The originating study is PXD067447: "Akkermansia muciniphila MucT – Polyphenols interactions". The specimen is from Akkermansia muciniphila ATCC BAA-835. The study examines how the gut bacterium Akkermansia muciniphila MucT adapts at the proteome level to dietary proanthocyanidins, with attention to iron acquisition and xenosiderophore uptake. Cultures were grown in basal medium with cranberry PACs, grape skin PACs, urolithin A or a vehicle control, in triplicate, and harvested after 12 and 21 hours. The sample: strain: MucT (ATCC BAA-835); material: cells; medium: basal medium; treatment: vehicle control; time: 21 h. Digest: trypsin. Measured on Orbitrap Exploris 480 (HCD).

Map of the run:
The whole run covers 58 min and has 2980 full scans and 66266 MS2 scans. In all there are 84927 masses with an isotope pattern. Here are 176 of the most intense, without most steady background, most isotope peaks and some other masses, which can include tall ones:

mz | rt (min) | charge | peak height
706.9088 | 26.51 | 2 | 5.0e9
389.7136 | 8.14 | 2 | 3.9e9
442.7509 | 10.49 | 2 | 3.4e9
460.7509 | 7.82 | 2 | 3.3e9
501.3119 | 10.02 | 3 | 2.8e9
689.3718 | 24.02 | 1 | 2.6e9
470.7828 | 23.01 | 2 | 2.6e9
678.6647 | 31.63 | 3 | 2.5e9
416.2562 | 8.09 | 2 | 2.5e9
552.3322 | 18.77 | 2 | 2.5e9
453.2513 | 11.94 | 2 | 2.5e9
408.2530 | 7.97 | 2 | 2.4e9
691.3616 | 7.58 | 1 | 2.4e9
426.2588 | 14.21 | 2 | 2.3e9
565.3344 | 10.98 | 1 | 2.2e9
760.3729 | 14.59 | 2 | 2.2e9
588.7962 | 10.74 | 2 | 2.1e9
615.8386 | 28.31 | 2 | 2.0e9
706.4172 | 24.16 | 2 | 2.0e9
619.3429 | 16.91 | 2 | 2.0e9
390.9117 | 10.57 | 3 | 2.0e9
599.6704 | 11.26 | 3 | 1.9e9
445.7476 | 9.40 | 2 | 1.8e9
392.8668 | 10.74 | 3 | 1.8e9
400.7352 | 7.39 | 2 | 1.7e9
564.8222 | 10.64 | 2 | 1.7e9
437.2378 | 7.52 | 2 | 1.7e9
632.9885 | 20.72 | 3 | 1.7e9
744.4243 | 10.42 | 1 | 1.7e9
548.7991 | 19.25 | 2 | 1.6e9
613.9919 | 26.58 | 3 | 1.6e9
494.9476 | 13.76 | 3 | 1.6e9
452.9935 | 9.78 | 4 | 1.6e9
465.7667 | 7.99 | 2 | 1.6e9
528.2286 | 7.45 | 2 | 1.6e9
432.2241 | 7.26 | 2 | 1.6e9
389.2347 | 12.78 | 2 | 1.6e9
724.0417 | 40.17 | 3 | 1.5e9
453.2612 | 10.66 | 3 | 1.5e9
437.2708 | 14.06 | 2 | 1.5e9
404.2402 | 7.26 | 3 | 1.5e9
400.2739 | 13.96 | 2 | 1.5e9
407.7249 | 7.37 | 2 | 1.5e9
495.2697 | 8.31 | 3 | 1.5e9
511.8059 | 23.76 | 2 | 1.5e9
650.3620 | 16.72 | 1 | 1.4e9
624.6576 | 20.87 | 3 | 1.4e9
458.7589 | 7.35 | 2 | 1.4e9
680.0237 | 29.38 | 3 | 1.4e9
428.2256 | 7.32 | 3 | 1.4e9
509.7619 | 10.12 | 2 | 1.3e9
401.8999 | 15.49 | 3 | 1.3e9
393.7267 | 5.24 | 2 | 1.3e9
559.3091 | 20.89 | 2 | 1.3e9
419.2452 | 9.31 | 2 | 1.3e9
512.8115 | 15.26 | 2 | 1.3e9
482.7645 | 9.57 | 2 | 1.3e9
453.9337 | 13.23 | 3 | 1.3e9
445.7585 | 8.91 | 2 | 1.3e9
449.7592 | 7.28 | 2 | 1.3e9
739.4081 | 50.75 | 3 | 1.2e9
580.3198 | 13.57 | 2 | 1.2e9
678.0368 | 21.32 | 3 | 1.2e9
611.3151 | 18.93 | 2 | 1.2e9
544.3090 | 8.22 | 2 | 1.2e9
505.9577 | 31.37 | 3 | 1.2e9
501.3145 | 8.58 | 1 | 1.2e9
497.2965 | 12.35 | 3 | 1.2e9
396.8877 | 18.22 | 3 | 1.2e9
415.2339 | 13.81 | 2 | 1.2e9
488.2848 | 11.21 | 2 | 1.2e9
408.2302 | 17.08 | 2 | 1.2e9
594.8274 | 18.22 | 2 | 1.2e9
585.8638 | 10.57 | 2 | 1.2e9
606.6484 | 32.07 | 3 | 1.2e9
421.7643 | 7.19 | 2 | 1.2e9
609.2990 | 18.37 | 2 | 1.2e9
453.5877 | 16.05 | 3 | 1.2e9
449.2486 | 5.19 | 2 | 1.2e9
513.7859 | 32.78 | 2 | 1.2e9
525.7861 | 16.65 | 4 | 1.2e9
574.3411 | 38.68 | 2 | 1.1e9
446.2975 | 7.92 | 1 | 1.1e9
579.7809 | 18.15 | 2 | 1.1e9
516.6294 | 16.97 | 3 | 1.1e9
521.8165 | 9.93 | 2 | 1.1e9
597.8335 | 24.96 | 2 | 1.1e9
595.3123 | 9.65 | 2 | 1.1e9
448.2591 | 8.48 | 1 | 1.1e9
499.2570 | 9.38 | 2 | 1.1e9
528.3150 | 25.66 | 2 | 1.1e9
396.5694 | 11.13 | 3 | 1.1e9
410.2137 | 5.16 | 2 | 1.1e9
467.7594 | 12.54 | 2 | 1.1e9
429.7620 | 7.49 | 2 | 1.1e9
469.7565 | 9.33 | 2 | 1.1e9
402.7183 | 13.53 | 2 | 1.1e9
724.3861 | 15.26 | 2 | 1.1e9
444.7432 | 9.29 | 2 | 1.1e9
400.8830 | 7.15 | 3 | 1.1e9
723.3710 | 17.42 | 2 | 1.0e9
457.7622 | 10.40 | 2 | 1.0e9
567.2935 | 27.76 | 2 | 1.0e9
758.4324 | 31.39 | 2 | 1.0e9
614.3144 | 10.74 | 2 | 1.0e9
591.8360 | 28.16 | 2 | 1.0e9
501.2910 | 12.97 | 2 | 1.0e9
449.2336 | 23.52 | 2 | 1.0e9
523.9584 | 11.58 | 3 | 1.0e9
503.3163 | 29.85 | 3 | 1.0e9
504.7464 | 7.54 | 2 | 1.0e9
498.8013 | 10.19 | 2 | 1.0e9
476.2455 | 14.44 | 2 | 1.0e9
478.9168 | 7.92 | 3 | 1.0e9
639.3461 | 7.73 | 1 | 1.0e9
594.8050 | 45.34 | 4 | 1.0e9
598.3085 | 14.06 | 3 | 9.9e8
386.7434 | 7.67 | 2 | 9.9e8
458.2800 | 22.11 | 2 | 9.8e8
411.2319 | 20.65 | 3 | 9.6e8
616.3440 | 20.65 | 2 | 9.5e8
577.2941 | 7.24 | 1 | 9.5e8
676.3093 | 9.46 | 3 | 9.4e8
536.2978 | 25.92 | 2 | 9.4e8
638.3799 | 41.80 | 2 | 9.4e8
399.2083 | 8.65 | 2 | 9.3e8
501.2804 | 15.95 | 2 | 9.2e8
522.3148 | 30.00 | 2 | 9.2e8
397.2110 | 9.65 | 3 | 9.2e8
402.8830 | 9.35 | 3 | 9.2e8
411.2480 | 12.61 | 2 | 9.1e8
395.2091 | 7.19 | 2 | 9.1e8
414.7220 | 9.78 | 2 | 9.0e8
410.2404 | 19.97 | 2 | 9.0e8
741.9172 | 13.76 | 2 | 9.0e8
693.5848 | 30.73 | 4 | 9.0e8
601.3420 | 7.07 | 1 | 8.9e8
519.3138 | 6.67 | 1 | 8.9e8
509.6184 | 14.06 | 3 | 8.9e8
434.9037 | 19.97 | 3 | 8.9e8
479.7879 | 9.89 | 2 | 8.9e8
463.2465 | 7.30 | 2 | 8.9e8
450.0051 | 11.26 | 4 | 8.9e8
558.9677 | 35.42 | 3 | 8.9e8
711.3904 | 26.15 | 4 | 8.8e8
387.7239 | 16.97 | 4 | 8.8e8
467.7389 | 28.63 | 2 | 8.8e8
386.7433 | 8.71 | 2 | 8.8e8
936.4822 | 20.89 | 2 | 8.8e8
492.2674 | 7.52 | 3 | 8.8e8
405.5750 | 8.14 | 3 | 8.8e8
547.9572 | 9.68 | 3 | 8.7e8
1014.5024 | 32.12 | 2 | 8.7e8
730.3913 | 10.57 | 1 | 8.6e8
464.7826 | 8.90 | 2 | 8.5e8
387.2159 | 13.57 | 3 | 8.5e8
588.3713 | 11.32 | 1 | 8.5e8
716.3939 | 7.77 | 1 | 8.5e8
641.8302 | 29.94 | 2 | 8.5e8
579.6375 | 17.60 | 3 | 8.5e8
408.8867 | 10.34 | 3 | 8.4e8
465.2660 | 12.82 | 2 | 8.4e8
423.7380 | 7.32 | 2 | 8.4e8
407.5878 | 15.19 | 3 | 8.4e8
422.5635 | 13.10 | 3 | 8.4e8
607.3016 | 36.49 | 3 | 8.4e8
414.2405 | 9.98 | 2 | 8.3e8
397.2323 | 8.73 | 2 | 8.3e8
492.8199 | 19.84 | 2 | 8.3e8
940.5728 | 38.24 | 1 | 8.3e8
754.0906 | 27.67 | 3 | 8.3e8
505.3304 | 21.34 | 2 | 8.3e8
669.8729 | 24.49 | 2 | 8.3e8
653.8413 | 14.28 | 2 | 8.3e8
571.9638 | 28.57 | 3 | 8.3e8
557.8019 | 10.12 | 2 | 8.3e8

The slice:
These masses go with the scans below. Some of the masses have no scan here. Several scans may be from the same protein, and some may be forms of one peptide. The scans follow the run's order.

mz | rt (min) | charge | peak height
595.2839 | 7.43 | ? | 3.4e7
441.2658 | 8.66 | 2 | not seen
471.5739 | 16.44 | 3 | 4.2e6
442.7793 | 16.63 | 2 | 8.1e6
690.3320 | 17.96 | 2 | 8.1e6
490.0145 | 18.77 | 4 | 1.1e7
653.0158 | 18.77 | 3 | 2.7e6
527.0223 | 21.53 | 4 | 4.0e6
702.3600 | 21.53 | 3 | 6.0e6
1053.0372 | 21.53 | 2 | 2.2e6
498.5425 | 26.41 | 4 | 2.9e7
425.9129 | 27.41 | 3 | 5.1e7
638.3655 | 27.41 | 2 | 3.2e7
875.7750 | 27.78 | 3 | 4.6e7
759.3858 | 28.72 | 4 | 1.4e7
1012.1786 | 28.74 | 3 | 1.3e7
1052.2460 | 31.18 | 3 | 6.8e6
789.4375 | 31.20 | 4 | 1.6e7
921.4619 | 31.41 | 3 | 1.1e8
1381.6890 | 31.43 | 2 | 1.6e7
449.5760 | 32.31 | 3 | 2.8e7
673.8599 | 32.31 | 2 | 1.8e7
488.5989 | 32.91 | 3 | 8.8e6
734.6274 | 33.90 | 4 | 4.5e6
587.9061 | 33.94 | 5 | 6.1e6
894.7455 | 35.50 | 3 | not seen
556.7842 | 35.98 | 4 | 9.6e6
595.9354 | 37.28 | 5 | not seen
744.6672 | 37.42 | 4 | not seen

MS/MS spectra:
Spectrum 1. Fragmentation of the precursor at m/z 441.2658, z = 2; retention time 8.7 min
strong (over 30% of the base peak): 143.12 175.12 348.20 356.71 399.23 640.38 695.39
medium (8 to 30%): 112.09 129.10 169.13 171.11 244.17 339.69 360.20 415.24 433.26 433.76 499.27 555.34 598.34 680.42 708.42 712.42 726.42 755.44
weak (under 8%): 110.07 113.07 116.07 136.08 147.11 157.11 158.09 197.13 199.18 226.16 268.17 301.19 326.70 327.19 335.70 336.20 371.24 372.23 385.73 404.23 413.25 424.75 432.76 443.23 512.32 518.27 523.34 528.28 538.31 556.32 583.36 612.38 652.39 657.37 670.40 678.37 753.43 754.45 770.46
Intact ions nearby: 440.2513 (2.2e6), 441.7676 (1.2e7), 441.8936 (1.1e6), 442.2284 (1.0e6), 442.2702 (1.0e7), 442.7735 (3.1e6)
Proposed peptides: unknown
Several fragments fit a peptide of similar m/z: GLPVRGQR (2+), giving 171.11 b2, 175.12 y1, 268.17 b3, 360.20 y3, 523.34 b5, 708.42 b7, 712.42 y6

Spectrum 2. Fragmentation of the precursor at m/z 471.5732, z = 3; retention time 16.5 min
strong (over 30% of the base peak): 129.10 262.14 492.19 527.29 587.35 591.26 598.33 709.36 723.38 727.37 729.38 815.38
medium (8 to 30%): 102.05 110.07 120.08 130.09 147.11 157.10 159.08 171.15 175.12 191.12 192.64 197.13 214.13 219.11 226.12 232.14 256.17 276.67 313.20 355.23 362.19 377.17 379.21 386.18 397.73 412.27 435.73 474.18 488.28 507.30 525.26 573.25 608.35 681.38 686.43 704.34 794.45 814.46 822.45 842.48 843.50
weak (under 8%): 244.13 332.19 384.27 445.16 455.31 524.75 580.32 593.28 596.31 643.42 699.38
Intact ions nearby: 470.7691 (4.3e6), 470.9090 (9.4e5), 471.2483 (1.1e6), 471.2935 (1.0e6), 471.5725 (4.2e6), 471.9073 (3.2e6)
Proposed peptides: no reliable match
Several fragments fit a peptide of similar m/z: VGVVVGVANK (2+), giving 147.11 y1, 157.10 b2, 256.17 b3, 332.19 y3, 355.23 b4, 488.28 y5, 587.35 y6

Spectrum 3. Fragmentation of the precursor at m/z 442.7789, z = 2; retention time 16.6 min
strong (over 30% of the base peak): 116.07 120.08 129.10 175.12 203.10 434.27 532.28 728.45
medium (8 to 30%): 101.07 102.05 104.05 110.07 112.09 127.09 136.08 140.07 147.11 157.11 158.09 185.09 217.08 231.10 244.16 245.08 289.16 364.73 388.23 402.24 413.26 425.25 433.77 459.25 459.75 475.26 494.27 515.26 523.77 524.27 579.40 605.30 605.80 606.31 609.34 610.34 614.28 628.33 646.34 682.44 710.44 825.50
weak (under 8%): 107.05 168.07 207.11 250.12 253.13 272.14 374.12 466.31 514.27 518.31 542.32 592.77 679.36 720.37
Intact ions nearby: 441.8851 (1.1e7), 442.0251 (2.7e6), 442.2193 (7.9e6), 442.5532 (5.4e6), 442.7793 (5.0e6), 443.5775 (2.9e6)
Proposed peptides:
* RPIVLMR, near certain, 99%
Assigned peaks: 175.12 y1 +R, 518.31 y4 +VLM, 728.45 y6 +PI, 364.73 y6^2+, 466.31 b4, 579.40 b5 +L, 710.44 b6 +M, 157.11 y1-H2O, 158.09 y1-NH3, 433.77 precursor-H2O^2+, 434.27 precursor-NH3^2+, 104.05 immonium M, 112.09 immonium R-NH3

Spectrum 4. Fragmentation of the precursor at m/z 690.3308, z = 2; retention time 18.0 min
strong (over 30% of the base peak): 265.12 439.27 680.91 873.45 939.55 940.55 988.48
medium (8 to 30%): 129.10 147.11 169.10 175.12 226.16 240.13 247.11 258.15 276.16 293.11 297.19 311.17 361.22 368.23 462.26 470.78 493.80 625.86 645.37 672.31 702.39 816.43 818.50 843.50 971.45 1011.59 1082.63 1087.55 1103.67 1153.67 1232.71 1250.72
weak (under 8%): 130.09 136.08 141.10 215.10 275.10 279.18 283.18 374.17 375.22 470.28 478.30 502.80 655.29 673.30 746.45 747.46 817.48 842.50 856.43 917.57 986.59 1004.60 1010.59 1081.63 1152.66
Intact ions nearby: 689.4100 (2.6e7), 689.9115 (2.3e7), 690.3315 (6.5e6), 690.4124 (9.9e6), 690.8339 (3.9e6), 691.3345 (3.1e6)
Proposed peptides:
* EYVDGNGGNISVR, near certain, 99%
Assigned peaks: 175.12 y1 +R, 361.22 y3 +SV, 645.37 y6 +GNI, 702.39 y7 +G, 816.43 y8 +N, 873.45 y9 +G, 988.48 y10 +D, 1087.55 y11 +V, 293.11 b2 +EY, 856.43 y9-NH3, 971.45 y10-NH3, 275.10 b2-H2O, 374.17 b3-H2O, 265.12 a2, 136.08 immonium Y

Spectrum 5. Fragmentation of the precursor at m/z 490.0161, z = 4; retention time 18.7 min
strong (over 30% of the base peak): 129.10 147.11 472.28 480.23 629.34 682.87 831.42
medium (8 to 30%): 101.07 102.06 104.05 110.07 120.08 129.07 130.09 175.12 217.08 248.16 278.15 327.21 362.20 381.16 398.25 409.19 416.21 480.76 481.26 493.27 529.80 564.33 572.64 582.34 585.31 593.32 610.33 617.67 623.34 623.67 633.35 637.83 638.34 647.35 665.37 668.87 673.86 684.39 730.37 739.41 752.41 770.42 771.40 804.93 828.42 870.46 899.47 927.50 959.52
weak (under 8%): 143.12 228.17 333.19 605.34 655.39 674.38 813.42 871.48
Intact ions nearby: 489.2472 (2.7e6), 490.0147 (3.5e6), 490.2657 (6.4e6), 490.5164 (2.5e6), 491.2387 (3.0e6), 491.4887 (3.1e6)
Proposed peptides:
* AGIRPSTSEVKTHIAMMK, near certain, 99%
Assigned peaks: 147.11 y1 +K, 278.15 y2 +M, 409.19 y3 +M, 480.23 y4 +A, 593.32 y5 +I, 730.37 y6 +H, 831.42 y7 +T, 416.21 y7^2+, 959.52 y8 +K, 529.80 y9^2+ +V, 637.83 y11^2+ +SE, 572.64 y15^3+, 610.33 y16^3+ +I, 629.34 y17^3+ +G, 129.07 b2 +AG, 398.25 b4 +IR, 582.34 b6 +PS, 770.42 b8 +TS, 899.47 b9 +E, 682.87 b13^2+, 739.41 b14^2+ +I, 493.27 b14^3+, 129.10 y1-H2O, 130.09 y1-NH3, 585.31 y10-H2O^2+, 771.40 y14-H2O^2+, 564.33 b6-H2O, 665.37 b7-H2O, 333.19 b7-H2O^2+, 752.41 b8-H2O, 673.86 b13-H2O^2+, 101.07 a2, 217.08 internal-SE, 228.17 internal-VK, 327.21 internal-GIR, 102.06 immonium E, 104.05 immonium M, 110.07 immonium H, 638.34 y11^2+ M+1

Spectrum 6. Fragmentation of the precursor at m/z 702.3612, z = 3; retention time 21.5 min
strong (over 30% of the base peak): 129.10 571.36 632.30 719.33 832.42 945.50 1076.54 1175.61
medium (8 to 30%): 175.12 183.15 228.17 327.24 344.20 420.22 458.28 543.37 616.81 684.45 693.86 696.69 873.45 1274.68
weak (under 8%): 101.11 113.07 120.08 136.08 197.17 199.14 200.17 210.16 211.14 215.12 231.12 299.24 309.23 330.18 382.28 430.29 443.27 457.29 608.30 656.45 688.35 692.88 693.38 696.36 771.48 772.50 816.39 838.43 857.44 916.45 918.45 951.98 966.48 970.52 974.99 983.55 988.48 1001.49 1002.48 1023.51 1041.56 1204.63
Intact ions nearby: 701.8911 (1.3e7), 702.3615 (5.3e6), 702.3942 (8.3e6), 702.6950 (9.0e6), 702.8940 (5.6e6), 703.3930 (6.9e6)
Relative to scan 4, the neutral mass is about 725.41 Da heavier. Shared peaks include scan 4's y1, y9 and y10.
Proposed peptides:
* RLWNREYVDGNGGNISVR, very likely, 90%
Assigned peaks: 175.12 y1 +R, 873.45 y9, 988.48 y10 +D, 918.45 y16^2+, 974.99 y17^2+ +L, 616.81 b9^2+, 816.39 b14^2+, 916.45 b16^2+ +IS, 966.48 y17-NH3^2+, 838.43 b6-NH3, 1001.49 b7-NH3, 608.30 b9-NH3^2+, 696.36 precursor-H2O^3+, 696.69 precursor-NH3^3+, 136.08 immonium Y
Looks chimeric with: KVVMIISPDSTGR (2+), giving 228.17 b2, 327.24 b3, 420.22 y4, 458.28 b4, 571.36 b5, 632.30 y6, 684.45 b6, 719.33 y7, 771.48 b7, 832.42 y8, 945.50 y9, 1076.54 y10, 1175.61 y11, 1274.68 y12

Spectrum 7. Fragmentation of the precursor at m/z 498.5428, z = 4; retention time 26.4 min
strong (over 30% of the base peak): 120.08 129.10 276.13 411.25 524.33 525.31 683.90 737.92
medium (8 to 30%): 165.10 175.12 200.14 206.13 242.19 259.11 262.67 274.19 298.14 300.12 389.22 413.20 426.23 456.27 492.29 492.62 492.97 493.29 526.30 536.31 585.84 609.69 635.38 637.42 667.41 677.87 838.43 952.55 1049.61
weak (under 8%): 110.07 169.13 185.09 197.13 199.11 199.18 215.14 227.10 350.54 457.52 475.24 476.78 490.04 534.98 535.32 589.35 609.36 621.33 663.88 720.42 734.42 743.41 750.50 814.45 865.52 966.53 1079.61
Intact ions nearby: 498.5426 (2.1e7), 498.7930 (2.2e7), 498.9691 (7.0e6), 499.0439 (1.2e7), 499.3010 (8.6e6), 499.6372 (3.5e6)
Proposed peptides:
* FQLKPEAKPSDLIIHVR, near certain, 99%
Assigned peaks: 175.12 y1 +R, 274.19 y2 +V, 411.25 y3 +H, 206.13 y3^2+, 524.33 y4 +I, 262.67 y4^2+, 637.42 y5 +I, 750.50 y6 +L, 865.52 y7 +D, 952.55 y8 +S, 476.78 y8^2+, 1049.61 y9 +P, 525.31 y9^2+, 350.54 y9^3+, 589.35 y10^2+ +K, 737.92 y13^2+ +PEA, 492.29 y13^3+, 534.98 y14^3+ +K, 276.13 b2 +FQ, 389.22 b3 +L, 743.41 b6 +KPE, 814.45 b7 +A, 621.33 b11^2+, 677.87 b12^2+ +L, 734.42 b13^2+ +I, 259.11 b2-NH3, 185.09 internal-PS, 199.11 internal-PE-CO, 200.14 internal-AK, 227.10 internal-PE, 242.19 internal-LK, 298.14 internal-PEA, 300.12 internal-PSD, 426.23 internal-KPEA, 110.07 immonium H, 120.08 immonium F, 492.62 y13^3+ M+1, 535.32 y14^3+ M+1

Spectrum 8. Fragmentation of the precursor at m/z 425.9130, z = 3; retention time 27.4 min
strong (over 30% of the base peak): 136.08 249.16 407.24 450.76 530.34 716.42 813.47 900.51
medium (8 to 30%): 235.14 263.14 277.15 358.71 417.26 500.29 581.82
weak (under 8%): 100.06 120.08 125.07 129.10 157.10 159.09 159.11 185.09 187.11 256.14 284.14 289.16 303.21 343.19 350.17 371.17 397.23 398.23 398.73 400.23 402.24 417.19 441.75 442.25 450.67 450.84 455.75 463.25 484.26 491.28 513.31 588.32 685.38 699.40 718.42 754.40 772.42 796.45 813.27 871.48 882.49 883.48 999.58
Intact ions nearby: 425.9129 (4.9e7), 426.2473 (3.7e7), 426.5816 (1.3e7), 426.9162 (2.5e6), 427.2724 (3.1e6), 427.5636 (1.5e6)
Proposed peptides:
* LYVSPWLNRK, near certain, 99%
Assigned peaks: 303.21 y2 +RK, 417.26 y3 +N, 530.34 y4 +L, 716.42 y5 +W, 358.71 y5^2+, 813.47 y6 +P, 407.24 y6^2+, 900.51 y7 +S, 450.76 y7^2+, 999.58 y8 +V, 500.29 y8^2+, 581.82 y9^2+ +Y, 277.15 b2 +LY, 463.25 b4 +VS, 129.10 y1-H2O, 400.23 y3-NH3, 513.31 y4-NH3, 699.40 y5-NH3, 796.45 y6-NH3, 398.73 y6-NH3^2+, 882.49 y7-H2O, 883.48 y7-NH3, 441.75 y7-H2O^2+, 442.25 y7-NH3^2+, 491.28 y8-H2O^2+, 249.16 a2, 157.10 internal-SP-CO, 159.11 internal-VS-CO, 185.09 internal-SP, 187.11 internal-VS, 235.14 internal-YV-CO, 256.14 internal-PW-CO, 263.14 internal-YV, 284.14 internal-PW, 350.17 internal-YVS, 371.17 internal-SPW, 484.26 internal-SPWL, 136.08 immonium Y, 159.09 immonium W

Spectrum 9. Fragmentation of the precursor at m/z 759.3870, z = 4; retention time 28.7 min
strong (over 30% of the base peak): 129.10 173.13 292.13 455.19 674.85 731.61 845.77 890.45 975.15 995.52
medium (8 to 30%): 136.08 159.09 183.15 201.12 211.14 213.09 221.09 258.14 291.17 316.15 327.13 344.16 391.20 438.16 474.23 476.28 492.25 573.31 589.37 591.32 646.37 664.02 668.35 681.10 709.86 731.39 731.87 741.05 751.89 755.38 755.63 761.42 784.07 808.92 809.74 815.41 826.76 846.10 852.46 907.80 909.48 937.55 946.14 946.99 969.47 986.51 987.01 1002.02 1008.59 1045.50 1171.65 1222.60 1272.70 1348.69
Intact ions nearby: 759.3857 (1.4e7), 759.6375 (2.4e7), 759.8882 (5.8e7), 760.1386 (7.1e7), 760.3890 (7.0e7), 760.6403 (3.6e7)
Proposed peptides:
* SIGYAVPDNQPLYNTETYAGYKLGKSGK, near certain, 99%
Assigned peaks: 291.17 y3 +SGK, 476.28 y5 +GK, 937.55 y9, 1008.59 y10 +A, 1171.65 y11 +Y, 1272.70 y12 +T, 751.89 y14^2+ +TE, 808.92 y15^2+ +N, 890.45 y16^2+ +Y, 946.99 y17^2+ +L, 995.52 y18^2+ +P, 664.02 y18^3+, 1222.60 y22^2+, 815.41 y22^3+, 201.12 b2 +SI, 258.14 b3 +G, 492.25 b5 +YA, 591.32 b6 +V, 1045.50 b10, 129.10 y1-H2O, 986.51 y18-H2O^2+, 987.01 y18-NH3^2+, 474.23 b5-H2O, 573.31 b6-H2O, 173.13 a2, 183.15 internal-PL-CO, 211.14 internal-PL, 213.09 internal-PD, 221.09 internal-GY, 292.13 internal-GYA, 327.13 internal-PDN, 391.20 internal-LYN, 455.19 internal-PDNQ, 136.08 immonium Y

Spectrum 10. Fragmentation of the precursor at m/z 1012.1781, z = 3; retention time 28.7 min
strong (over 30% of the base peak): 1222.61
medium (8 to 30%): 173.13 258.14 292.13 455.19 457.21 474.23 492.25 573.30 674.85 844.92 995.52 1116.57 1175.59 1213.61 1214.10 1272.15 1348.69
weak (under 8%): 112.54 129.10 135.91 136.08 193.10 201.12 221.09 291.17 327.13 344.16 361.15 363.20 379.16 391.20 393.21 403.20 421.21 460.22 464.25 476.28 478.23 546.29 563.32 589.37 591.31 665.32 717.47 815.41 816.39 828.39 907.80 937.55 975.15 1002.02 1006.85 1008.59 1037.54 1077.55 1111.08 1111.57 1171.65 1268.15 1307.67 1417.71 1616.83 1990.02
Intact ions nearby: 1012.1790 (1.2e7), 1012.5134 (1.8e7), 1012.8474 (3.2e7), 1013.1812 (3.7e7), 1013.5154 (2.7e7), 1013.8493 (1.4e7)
The same neutral mass as scan 9, at another charge and at about the same time. The peaks in common include scan 9's b6, y3, y5, y9, y10, y11, y18^2+ and y22^2+.
Proposed peptides:
* SIGYAVPDNQPLYNTETYAGYKLGKSGK, near certain, 99%
Assigned peaks: 291.17 y3 +SGK, 476.28 y5 +GK, 589.37 y6 +L, 717.47 y7 +K, 937.55 y9 +GY, 1008.59 y10 +A, 1171.65 y11 +Y, 1616.83 y15, 1990.02 y18 +PLY, 995.52 y18^2+, 1116.57 y20^2+ +NQ, 1222.61 y22^2+ +PD, 1272.15 y23^2+ +V, 1307.67 y24^2+ +A, 1417.71 y26^2+ +GY, 201.12 b2 +SI, 258.14 b3 +G, 421.21 b4 +Y, 492.25 b5 +A, 591.31 b6 +V, 129.10 y1-H2O, 1213.61 y22-H2O^2+, 1214.10 y22-NH3^2+, 403.20 b4-H2O, 474.23 b5-H2O, 573.30 b6-H2O, 173.13 a2, 393.21 a4, 464.25 a5, 563.32 a6, 193.10 internal-GY-CO, 221.09 internal-GY, 292.13 internal-GYA, 327.13 internal-PDN, 361.15 internal-YNT-H2O, 379.16 internal-YNT, 391.20 internal-LYN, 455.19 internal-PDNQ, 665.32 internal-PDNQPL, 136.08 immonium Y

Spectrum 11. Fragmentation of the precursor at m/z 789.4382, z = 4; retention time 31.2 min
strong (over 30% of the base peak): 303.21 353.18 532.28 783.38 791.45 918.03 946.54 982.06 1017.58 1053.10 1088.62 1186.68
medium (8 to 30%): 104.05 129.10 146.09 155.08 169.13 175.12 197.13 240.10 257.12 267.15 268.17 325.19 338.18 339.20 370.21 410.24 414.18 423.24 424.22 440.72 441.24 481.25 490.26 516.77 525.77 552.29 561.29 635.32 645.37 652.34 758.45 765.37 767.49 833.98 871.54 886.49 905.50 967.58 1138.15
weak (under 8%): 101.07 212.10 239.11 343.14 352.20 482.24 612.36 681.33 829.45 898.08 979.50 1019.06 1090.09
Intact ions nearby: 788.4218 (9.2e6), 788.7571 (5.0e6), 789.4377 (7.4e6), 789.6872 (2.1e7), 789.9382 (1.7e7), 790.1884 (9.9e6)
Proposed peptides:
* QQLAGPGMPVAAAAGPAPVRENSILLIGGDKR, near certain, 99%
Assigned peaks: 175.12 y1 +R, 303.21 y2 +K, 532.28 y5 +GGD, 645.37 y6 +I, 758.45 y7 +L, 871.54 y8 +L, 833.98 y15^2+, 918.03 y17^2+ +PA, 612.36 y17^3+, 946.54 y18^2+ +G, 982.06 y19^2+ +A, 1017.58 y20^2+ +A, 1053.10 y21^2+ +A, 1088.62 y22^2+ +A, 1138.15 y23^2+ +V, 1186.68 y24^2+ +P, 791.45 y24^3+, 886.49 y27^3+ +PGM, 905.50 y28^3+ +G, 257.12 b2 +QQ, 370.21 b3 +L, 652.34 b7, 783.38 b8 +M, 979.50 b10 +PV, 239.11 b2-H2O, 240.10 b2-NH3, 352.20 b3-H2O, 353.18 b3-NH3, 423.24 b4-H2O, 424.22 b4-NH3, 481.25 b5-NH3, 635.32 b7-NH3, 765.37 b8-H2O, 101.07 a1, 155.08 internal-GP, 169.13 internal-PV-CO, 197.13 internal-PV, 212.10 internal-GPG, 268.17 internal-PVA, 339.20 internal-LAGP, 343.14 internal-GPGM, 410.24 internal-PVAAA, 482.24 internal-PGMPV, 104.05 immonium M

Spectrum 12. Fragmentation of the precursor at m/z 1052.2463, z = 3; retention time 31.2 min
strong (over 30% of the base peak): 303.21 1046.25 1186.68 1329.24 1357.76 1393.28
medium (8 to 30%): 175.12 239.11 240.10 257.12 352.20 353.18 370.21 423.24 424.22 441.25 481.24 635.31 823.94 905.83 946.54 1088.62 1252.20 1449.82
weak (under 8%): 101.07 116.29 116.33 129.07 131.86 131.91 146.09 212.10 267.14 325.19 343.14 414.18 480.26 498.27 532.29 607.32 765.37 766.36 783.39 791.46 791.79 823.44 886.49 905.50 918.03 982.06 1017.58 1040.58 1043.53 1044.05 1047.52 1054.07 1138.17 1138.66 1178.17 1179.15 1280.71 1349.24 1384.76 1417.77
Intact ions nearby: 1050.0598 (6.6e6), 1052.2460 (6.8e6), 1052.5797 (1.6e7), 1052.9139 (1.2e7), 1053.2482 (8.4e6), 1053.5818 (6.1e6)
The same neutral mass as scan 11, at another charge and at about the same time. Recurring here: scan 11's y5, y17^2+, y18^2+, y19^2+, y20^2+, y22^2+, y23^2+ and y24^2+.
Proposed peptides:
* QQLAGPGMPVAAAAGPAPVRENSILLIGGDKR, near certain, 99%
Assigned peaks: 175.12 y1 +R, 303.21 y2 +K, 532.29 y5 +GGD, 918.03 y17^2+, 946.54 y18^2+ +G, 982.06 y19^2+ +A, 1017.58 y20^2+ +A, 1088.62 y22^2+ +AA, 1138.17 y23^2+ +V, 1186.68 y24^2+ +P, 1252.20 y25^2+ +M, 1280.71 y26^2+ +G, 1329.24 y27^2+ +P, 1357.76 y28^2+ +G, 1393.28 y29^2+ +A, 1449.82 y30^2+ +L, 257.12 b2 +QQ, 370.21 b3 +L, 441.25 b4 +A, 498.27 b5 +G, 783.39 b8 +PGM, 1178.17 y24-NH3^2+, 1349.24 y28-NH3^2+, 1384.76 y29-NH3^2+, 239.11 b2-H2O, 240.10 b2-NH3, 352.20 b3-H2O, 353.18 b3-NH3, 423.24 b4-H2O, 424.22 b4-NH3, 480.26 b5-H2O, 481.24 b5-NH3, 635.31 b7-NH3, 765.37 b8-H2O, 766.36 b8-NH3, 1417.77 b30-H2O^2+, 101.07 a1, 1046.25 precursor-H2O^3+, 129.07 internal-AG, 212.10 internal-GPG, 343.14 internal-GPGM

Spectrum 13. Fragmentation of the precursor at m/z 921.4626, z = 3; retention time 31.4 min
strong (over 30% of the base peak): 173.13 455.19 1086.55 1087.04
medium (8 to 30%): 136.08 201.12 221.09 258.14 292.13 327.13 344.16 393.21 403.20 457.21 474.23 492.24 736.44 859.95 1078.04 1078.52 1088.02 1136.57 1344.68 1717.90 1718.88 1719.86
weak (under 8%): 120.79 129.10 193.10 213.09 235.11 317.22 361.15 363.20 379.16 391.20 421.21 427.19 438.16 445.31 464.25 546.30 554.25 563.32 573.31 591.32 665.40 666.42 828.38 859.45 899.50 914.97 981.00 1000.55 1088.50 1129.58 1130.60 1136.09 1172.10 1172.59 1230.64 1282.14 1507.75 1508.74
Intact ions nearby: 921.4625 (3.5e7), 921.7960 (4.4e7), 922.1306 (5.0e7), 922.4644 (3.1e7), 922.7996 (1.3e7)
Relative to scan 10, the neutral mass is about 272.15 Da lighter. Shared peaks include scan 10's b2, b3, b4, b5 and b6. Moved by the same mass: scan 10's y6 to 317.22 (y3 here), y7 to 445.31 (y4 here), y9 to 665.40 (y6 here), y10 to 736.44 (y7 here), y11 to 899.50 (y8 here).
Proposed peptides:
* SIGYAVPDNQPLYNTETYAGYKLGK, near certain, 99%
Assigned peaks: 317.22 y3 +LGK, 445.31 y4 +K, 665.40 y6 +GY, 736.44 y7 +A, 899.50 y8 +Y, 1000.55 y9 +T, 1129.58 y10 +E, 1230.64 y11 +T, 1344.68 y12 +N, 1507.75 y13 +Y, 1717.90 y15 +PL, 859.45 y15^2+, 1086.55 y19^2+, 1136.09 y20^2+ +V, 201.12 b2 +SI, 258.14 b3 +G, 421.21 b4 +Y, 492.24 b5 +A, 591.32 b6 +V, 129.10 y1-H2O, 914.97 y16-NH3^2+, 1078.04 y19-NH3^2+, 403.20 b4-H2O, 474.23 b5-H2O, 573.31 b6-H2O, 173.13 a2, 393.21 a4, 464.25 a5, 563.32 a6, 292.13 internal-GYA, 327.13 internal-PDN, 361.15 internal-YNT-H2O, 379.16 internal-YNT, 391.20 internal-LYN, 455.19 internal-PDNQ, 136.08 immonium Y, 859.95 y15^2+ M+1, 1130.60 y10 M+1

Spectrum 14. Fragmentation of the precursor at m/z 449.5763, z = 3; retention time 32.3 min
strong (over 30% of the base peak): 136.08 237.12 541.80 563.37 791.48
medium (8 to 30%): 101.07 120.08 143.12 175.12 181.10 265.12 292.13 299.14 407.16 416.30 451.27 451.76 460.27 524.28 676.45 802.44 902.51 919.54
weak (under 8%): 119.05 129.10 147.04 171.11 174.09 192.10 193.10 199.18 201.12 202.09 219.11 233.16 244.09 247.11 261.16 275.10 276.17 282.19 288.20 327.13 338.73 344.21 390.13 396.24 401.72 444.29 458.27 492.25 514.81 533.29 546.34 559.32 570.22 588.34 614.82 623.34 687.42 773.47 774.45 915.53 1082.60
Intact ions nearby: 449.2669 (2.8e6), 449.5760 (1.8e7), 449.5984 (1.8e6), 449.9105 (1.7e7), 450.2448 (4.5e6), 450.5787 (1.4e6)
Proposed peptides:
* TYYQDIFKLR, near certain, 99%
Assigned peaks: 175.12 y1 +R, 288.20 y2 +L, 416.30 y3 +K, 563.37 y4 +F, 282.19 y4^2+, 676.45 y5 +I, 338.73 y5^2+, 791.48 y6 +D, 396.24 y6^2+, 919.54 y7 +Q, 460.27 y7^2+, 1082.60 y8 +Y, 541.80 y8^2+, 623.34 y9^2+ +Y, 265.12 b2 +TY, 546.34 y4-NH3, 773.47 y6-H2O, 774.45 y6-NH3, 902.51 y7-NH3, 451.27 y7-H2O^2+, 451.76 y7-NH3^2+, 533.29 y8-NH3^2+, 614.82 y9-NH3^2+, 247.11 b2-H2O, 237.12 a2, 233.16 internal-IF-CO, 244.09 internal-QD, 261.16 internal-IF, 276.17 internal-FK, 292.13 internal-YQ, 299.14 internal-YY-CO, 327.13 internal-YY, 407.16 internal-YQD, 570.22 internal-YYQD, 101.07 immonium Q, 120.08 immonium F, 136.08 immonium Y

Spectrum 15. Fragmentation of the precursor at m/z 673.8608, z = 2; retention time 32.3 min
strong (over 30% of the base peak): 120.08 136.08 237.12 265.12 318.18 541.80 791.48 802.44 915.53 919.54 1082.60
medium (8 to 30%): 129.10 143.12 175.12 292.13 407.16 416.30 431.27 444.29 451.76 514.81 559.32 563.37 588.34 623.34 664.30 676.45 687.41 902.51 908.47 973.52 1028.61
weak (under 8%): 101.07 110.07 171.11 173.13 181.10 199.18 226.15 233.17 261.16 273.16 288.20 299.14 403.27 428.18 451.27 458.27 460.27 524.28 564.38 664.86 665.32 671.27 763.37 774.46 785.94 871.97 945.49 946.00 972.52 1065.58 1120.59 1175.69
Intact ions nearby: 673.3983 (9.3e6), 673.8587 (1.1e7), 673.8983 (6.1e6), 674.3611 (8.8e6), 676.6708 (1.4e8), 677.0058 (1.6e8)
The same neutral mass as scan 14, at another charge and at about the same time. Shared peaks include scan 14's y4, y5, y6, y7, y7^2+, y8, y8^2+ and y9^2+.
Proposed peptides:
* TYYQDIFKLR, near certain, 99%
Assigned peaks: 175.12 y1 +R, 288.20 y2 +L, 416.30 y3 +K, 563.37 y4 +F, 676.45 y5 +I, 791.48 y6 +D, 919.54 y7 +Q, 460.27 y7^2+, 1082.60 y8 +Y, 541.80 y8^2+, 623.34 y9^2+ +Y, 265.12 b2 +TY, 428.18 b3 +Y, 671.27 b5 +QD, 774.46 y6-NH3, 902.51 y7-NH3, 451.27 y7-H2O^2+, 451.76 y7-NH3^2+, 1065.58 y8-NH3, 237.12 a2, 664.86 precursor-H2O^2+, 233.17 internal-IF-CO, 261.16 internal-IF, 292.13 internal-YQ, 407.16 internal-YQD, 101.07 immonium Q, 120.08 immonium F, 136.08 immonium Y
Looks chimeric with: GLFLIDKDGIVR (2+), giving 171.11 b2, 318.18 b3, 431.27 b4, 444.29 y4, 559.32 y5, 687.41 y6, 802.44 y7, 915.53 y8, 1028.61 y9, 1175.69 y10

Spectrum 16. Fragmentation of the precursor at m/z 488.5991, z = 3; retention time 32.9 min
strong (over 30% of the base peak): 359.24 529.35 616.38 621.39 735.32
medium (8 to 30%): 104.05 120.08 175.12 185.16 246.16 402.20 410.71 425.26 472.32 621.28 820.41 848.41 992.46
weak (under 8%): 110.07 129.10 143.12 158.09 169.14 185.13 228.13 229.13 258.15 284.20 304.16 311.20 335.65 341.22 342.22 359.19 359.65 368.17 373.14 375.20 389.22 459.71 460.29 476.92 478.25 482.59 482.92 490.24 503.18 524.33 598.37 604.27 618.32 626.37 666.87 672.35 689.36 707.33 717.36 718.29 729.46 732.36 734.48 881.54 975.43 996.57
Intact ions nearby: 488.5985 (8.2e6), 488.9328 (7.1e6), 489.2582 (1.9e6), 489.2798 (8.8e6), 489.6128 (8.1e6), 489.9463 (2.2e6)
Proposed peptides:
* MARFDNLSGLLAR, near certain, 99%
Assigned peaks: 175.12 y1 +R, 246.16 y2 +A, 359.24 y3 +L, 472.32 y4 +L, 529.35 y5 +G, 616.38 y6 +S, 729.46 y7 +L, 666.87 y12^2+, 359.19 b3 +MAR, 621.28 b5 +FD, 735.32 b6 +N, 368.17 b6^2+, 848.41 b7 +L, 992.46 b9 +SG, 158.09 y1-NH3, 229.13 y2-NH3, 342.22 y3-NH3, 598.37 y6-H2O, 359.65 b6-NH3^2+, 459.71 b8-NH3^2+, 975.43 b9-NH3, 707.33 a6, 820.41 a7, 482.59 precursor-H2O^3+, 482.92 precursor-NH3^3+, 228.13 internal-NL, 258.15 internal-LSG, 284.20 internal-GLL, 490.24 internal-ARFD, 104.05 immonium M, 120.08 immonium F
Looks chimeric with: LVQEDFLPVLHR (3+), giving 341.22 b3, 425.26 y3, 621.39 y5, 732.36 b6, 881.54 y7

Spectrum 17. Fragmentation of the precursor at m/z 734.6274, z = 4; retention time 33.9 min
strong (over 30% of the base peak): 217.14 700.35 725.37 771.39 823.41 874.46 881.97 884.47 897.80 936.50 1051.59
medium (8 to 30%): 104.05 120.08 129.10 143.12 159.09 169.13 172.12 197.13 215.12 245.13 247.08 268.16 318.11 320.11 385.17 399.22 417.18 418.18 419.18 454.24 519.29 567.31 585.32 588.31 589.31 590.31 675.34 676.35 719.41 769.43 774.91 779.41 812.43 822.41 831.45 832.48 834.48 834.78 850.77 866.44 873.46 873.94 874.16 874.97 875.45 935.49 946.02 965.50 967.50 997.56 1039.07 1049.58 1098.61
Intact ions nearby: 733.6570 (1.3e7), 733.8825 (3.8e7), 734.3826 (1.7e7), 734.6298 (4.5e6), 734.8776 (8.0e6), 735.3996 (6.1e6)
Proposed peptides:
* MIAADEDIWKTLVPEEAHRSALHFR, very likely, 90%
Assigned peaks: 725.37 y12^2+, 774.91 y13^2+ +V, 831.45 y14^2+ +L, 881.97 y15^2+ +T, 588.31 y15^3+, 946.02 y16^2+ +K, 1039.07 y17^2+ +W, 897.80 y23^3+, 935.49 y24^3+ +I, 245.13 b2 +MI, 873.46 y15-NH3^2+, 217.14 a2, 104.05 immonium M, 120.08 immonium F, 159.09 immonium W

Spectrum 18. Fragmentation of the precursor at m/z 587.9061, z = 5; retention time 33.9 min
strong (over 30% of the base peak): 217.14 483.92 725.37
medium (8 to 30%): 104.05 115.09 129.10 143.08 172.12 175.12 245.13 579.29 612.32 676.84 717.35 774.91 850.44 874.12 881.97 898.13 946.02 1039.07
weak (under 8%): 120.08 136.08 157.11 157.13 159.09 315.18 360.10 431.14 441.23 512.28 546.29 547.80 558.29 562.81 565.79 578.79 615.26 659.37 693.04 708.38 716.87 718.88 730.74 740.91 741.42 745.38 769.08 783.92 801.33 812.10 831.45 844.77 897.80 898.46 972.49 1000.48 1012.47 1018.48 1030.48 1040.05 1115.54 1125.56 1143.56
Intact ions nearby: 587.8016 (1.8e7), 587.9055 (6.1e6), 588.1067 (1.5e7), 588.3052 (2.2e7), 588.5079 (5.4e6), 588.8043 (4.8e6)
Same neutral mass as scan 17, in a different charge state and at about the same time. Recurring here: scan 17's b2, y12^2+, y13^2+, y14^2+, y15^2+, y16^2+, y17^2+ and y23^3+.
Proposed peptides:
* MIAADEDIWKTLVPEEAHRSALHFR, near certain, 99%
Assigned peaks: 175.12 y1 +R, 512.28 y8^2+, 547.80 y9^2+ +A, 612.32 y10^2+ +E, 676.84 y11^2+ +E, 725.37 y12^2+ +P, 483.92 y12^3+, 774.91 y13^2+ +V, 831.45 y14^2+ +L, 881.97 y15^2+ +T, 946.02 y16^2+ +K, 1039.07 y17^2+ +W, 693.04 y17^3+, 730.74 y18^3+ +I, 769.08 y19^3+ +D, 850.44 y21^3+ +DE, 897.80 y23^3+ +AA, 245.13 b2 +MI, 157.11 y1-H2O, 217.14 a2, 115.09 internal-AA-CO, 143.08 internal-AA, 315.18 internal-WK, 360.10 internal-DED, 431.14 internal-ADED, 104.05 immonium M, 120.08 immonium F, 159.09 immonium W, 898.13 y23^3+ M+1

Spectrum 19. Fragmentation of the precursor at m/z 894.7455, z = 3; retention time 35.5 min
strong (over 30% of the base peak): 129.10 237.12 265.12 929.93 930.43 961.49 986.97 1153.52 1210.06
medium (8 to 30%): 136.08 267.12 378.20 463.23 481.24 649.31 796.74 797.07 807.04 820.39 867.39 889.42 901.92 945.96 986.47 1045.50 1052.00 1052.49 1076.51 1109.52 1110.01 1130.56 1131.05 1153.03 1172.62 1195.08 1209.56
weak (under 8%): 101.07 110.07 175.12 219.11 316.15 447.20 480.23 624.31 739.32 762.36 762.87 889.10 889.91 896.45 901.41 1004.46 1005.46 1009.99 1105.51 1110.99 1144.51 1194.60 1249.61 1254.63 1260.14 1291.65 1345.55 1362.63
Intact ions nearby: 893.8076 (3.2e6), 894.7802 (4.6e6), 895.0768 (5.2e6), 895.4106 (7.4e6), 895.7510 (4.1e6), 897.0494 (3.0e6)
Proposed peptides:
* TYLSDMIGYDMTSKDPSKWGSSGR, near certain, 99%
Assigned peaks: 175.12 y1 +R, 463.23 y5, 649.31 y6 +W, 961.49 y9 +PSK, 481.24 y9^2+, 1076.51 y10 +D, 1291.65 y12 +SK, 762.36 y14^2+ +MT, 901.41 y16^2+ +YD, 929.93 y17^2+ +G, 986.47 y18^2+ +I, 1052.00 y19^2+ +M, 1109.52 y20^2+ +D, 1153.03 y21^2+ +S, 1209.56 y22^2+ +L, 265.12 b2 +TY, 378.20 b3 +L, 316.15 y6-H2O^2+, 1144.51 y21-NH3^2+, 237.12 a2, 447.20 internal-LSDM, 136.08 immonium Y, 762.87 y14^2+ M+1, 901.92 y16^2+ M+1, 930.43 y17^2+ M+1, 986.97 y18^2+ M+1
Looks chimeric with: YMKGLAQLCAQIQQTHQDASGSFR (3+), giving 480.23 b4, 624.31 y6, 867.39 y8, 1004.46 y9, 1105.51 y10

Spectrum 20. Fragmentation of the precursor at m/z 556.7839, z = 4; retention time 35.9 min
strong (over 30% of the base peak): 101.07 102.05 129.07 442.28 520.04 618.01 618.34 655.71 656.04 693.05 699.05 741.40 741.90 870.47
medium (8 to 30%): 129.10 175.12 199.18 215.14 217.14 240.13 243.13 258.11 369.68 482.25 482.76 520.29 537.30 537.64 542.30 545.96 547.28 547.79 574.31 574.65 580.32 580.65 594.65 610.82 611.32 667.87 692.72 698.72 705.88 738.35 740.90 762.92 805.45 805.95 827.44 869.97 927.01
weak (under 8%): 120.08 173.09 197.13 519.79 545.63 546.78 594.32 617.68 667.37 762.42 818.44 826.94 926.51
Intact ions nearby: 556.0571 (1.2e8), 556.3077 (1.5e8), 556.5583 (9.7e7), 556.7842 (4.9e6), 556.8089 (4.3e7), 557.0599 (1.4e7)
Proposed peptides:
* MIAADEDIWKTLVPEEAHR, toss-up, 60%
Assigned peaks: 175.12 y1 +R, 738.35 y6, 369.68 y6^2+, 217.14 a2, 102.05 immonium E

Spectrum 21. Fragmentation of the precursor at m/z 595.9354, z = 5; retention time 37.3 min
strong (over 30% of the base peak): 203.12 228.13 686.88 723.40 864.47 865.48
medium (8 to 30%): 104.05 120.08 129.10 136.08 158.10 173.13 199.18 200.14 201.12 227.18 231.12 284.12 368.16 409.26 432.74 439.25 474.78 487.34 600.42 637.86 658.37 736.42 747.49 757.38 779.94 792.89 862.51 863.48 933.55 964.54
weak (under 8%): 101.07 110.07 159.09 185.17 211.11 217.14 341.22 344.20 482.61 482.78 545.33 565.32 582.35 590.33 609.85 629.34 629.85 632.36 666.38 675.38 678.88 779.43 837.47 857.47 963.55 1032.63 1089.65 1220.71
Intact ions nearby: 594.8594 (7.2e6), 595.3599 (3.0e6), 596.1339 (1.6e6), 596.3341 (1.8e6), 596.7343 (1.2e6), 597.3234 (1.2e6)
Proposed peptides:
* MVLMAGLHKAPLNQVGPEGVADFLAIRK, near certain, 99%
Assigned peaks: 487.34 y4, 600.42 y5 +L, 747.49 y6 +F, 862.51 y7 +D, 933.55 y8 +A, 1032.63 y9 +V, 1089.65 y10 +G, 545.33 y10^2+, 609.85 y11^2+ +E, 658.37 y12^2+ +P, 439.25 y12^3+, 686.88 y13^2+ +G, 736.42 y14^2+ +V, 857.47 y16^2+ +NQ, 231.12 b2 +MV, 344.20 b3 +L, 129.10 y1-H2O, 200.14 y3-NH3^2+, 203.12 a2, 228.13 internal-GVA, 284.12 internal-GPE, 101.07 immonium Q, 104.05 immonium M, 110.07 immonium H, 120.08 immonium F

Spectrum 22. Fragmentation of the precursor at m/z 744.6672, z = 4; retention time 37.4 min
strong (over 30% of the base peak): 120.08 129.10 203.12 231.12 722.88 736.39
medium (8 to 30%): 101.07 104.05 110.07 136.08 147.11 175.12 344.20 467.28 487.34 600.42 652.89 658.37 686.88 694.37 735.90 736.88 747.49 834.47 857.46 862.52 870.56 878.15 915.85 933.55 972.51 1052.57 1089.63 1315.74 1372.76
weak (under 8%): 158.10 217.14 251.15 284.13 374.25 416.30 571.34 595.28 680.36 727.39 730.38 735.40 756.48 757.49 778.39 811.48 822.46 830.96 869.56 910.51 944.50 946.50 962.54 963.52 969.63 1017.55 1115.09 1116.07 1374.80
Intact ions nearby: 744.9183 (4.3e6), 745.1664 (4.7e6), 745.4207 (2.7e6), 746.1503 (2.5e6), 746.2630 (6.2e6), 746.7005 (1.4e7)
The same neutral mass as scan 21, at another charge and at about the same time. The peaks in common include scan 21's y5, y6, y7, y8, y10, y12^2+, y13^2+ and y16^2+.
Proposed peptides:
* MVLMAGLHKAPLNQVGPEGVADFLAIRK, near certain, 99%
Assigned peaks: 147.11 y1 +K, 416.30 y3 +IR, 487.34 y4 +A, 600.42 y5 +L, 747.49 y6 +F, 374.25 y6^2+, 862.52 y7 +D, 933.55 y8 +A, 467.28 y8^2+, 1089.63 y10 +GV, 1315.74 y12 +PE, 658.37 y12^2+, 1372.76 y13 +G, 686.88 y13^2+, 857.46 y16^2+ +NQV, 962.54 y18^2+ +PL, 834.47 y24^3+, 878.15 y25^3+ +M, 915.85 y26^3+ +L, 231.12 b2 +MV, 344.20 b3 +L, 1052.57 b10, 830.96 b16^2+, 972.51 b19^2+ +PEG, 1115.09 b22^2+ +VAD, 129.10 y1-H2O, 963.52 b9-H2O, 203.12 a2, 251.15 internal-LH, 284.13 internal-GPE, 101.07 immonium Q, 104.05 immonium M, 110.07 immonium H, 120.08 immonium F

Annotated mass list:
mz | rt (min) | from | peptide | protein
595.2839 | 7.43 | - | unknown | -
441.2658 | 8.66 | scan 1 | unknown | -
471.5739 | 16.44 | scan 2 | unknown | -
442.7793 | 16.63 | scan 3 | RPIVLMR | Nicotinate-nucleotide adenylyltransferase (B2UPQ5)
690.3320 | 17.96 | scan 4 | EYVDGNGGNISVR | Class II aldolase/adducin family protein (B2UN36)
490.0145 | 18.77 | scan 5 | AGIRPSTSEVKTHIAMMK | Class II aldolase/adducin family protein (B2UN36)
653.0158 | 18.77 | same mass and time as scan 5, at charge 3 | AGIRPSTSEVKTHIAMMK | Class II aldolase/adducin family protein (B2UN36)
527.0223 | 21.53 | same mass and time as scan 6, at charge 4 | RLWNREYVDGNGGNISVR | Class II aldolase/adducin family protein (B2UN36)
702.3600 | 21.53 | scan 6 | RLWNREYVDGNGGNISVR | Class II aldolase/adducin family protein (B2UN36)
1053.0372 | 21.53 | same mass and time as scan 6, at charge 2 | RLWNREYVDGNGGNISVR | Class II aldolase/adducin family protein (B2UN36)
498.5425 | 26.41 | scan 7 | FQLKPEAKPSDLIIHVR | Nicotinate-nucleotide adenylyltransferase (B2UPQ5)
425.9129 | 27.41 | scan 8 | LYVSPWLNRK | Nicotinate-nucleotide adenylyltransferase (B2UPQ5)
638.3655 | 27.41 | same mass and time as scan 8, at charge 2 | LYVSPWLNRK | Nicotinate-nucleotide adenylyltransferase (B2UPQ5)
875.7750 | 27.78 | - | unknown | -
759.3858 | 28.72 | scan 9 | SIGYAVPDNQPLYNTETYAGYKLGKSGK | Class II aldolase/adducin family protein (B2UN36)
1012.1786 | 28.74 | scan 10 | SIGYAVPDNQPLYNTETYAGYKLGKSGK | Class II aldolase/adducin family protein (B2UN36)
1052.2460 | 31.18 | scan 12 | QQLAGPGMPVAAAAGPAPVRENSILLIGGDKR | Major facilitator superfamily MFS_1 (B2UKX3)
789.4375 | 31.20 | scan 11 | QQLAGPGMPVAAAAGPAPVRENSILLIGGDKR | Major facilitator superfamily MFS_1 (B2UKX3)
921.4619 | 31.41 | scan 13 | SIGYAVPDNQPLYNTETYAGYKLGK | Class II aldolase/adducin family protein (B2UN36)
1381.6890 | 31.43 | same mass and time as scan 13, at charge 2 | SIGYAVPDNQPLYNTETYAGYKLGK | Class II aldolase/adducin family protein (B2UN36)
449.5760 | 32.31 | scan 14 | TYYQDIFKLR | Major facilitator superfamily MFS_1 (B2UKX3)
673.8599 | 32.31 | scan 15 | TYYQDIFKLR | Major facilitator superfamily MFS_1 (B2UKX3)
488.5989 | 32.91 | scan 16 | MARFDNLSGLLAR | Nicotinate-nucleotide adenylyltransferase (B2UPQ5)
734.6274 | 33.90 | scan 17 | MIAADEDIWKTLVPEEAHRSALHFR | Nicotinate-nucleotide adenylyltransferase (B2UPQ5)
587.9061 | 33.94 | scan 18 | MIAADEDIWKTLVPEEAHRSALHFR | Nicotinate-nucleotide adenylyltransferase (B2UPQ5)
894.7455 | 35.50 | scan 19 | TYLSDMIGYDMTSKDPSKWGSSGR | Major facilitator superfamily MFS_1 (B2UKX3)
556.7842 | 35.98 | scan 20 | MIAADEDIWKTLVPEEAHR (uncertain) | Nicotinate-nucleotide adenylyltransferase (B2UPQ5), if the peptide is right
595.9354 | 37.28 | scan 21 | MVLMAGLHKAPLNQVGPEGVADFLAIRK | Class II aldolase/adducin family protein (B2UN36)
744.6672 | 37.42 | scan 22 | MVLMAGLHKAPLNQVGPEGVADFLAIRK | Class II aldolase/adducin family protein (B2UN36)

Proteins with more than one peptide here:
- Scans 3, 7, 8, 16, 17 and 18: 5 peptides of Nicotinate-nucleotide adenylyltransferase (Amuc_2124, B2UPQ5). These scans cover residues 128-144, 242-248, 322-334, 379-388 and 438-462 of its 462 residues. Scan 20 may belong here too.
- Scans 4, 5, 6, 9, 10, 13, 21 and 22: 6 peptides of Class II aldolase/adducin family protein (Amuc_1829, B2UN36). These scans cover residues 51-68, 102-119 and 216-271 of its 271 residues.
- Scans 11, 12, 14, 15 and 19: 3 peptides of Major facilitator superfamily MFS_1 (Amuc_1424, B2UKX3). These scans cover residues 94-103 and 249-304 of its 850 residues.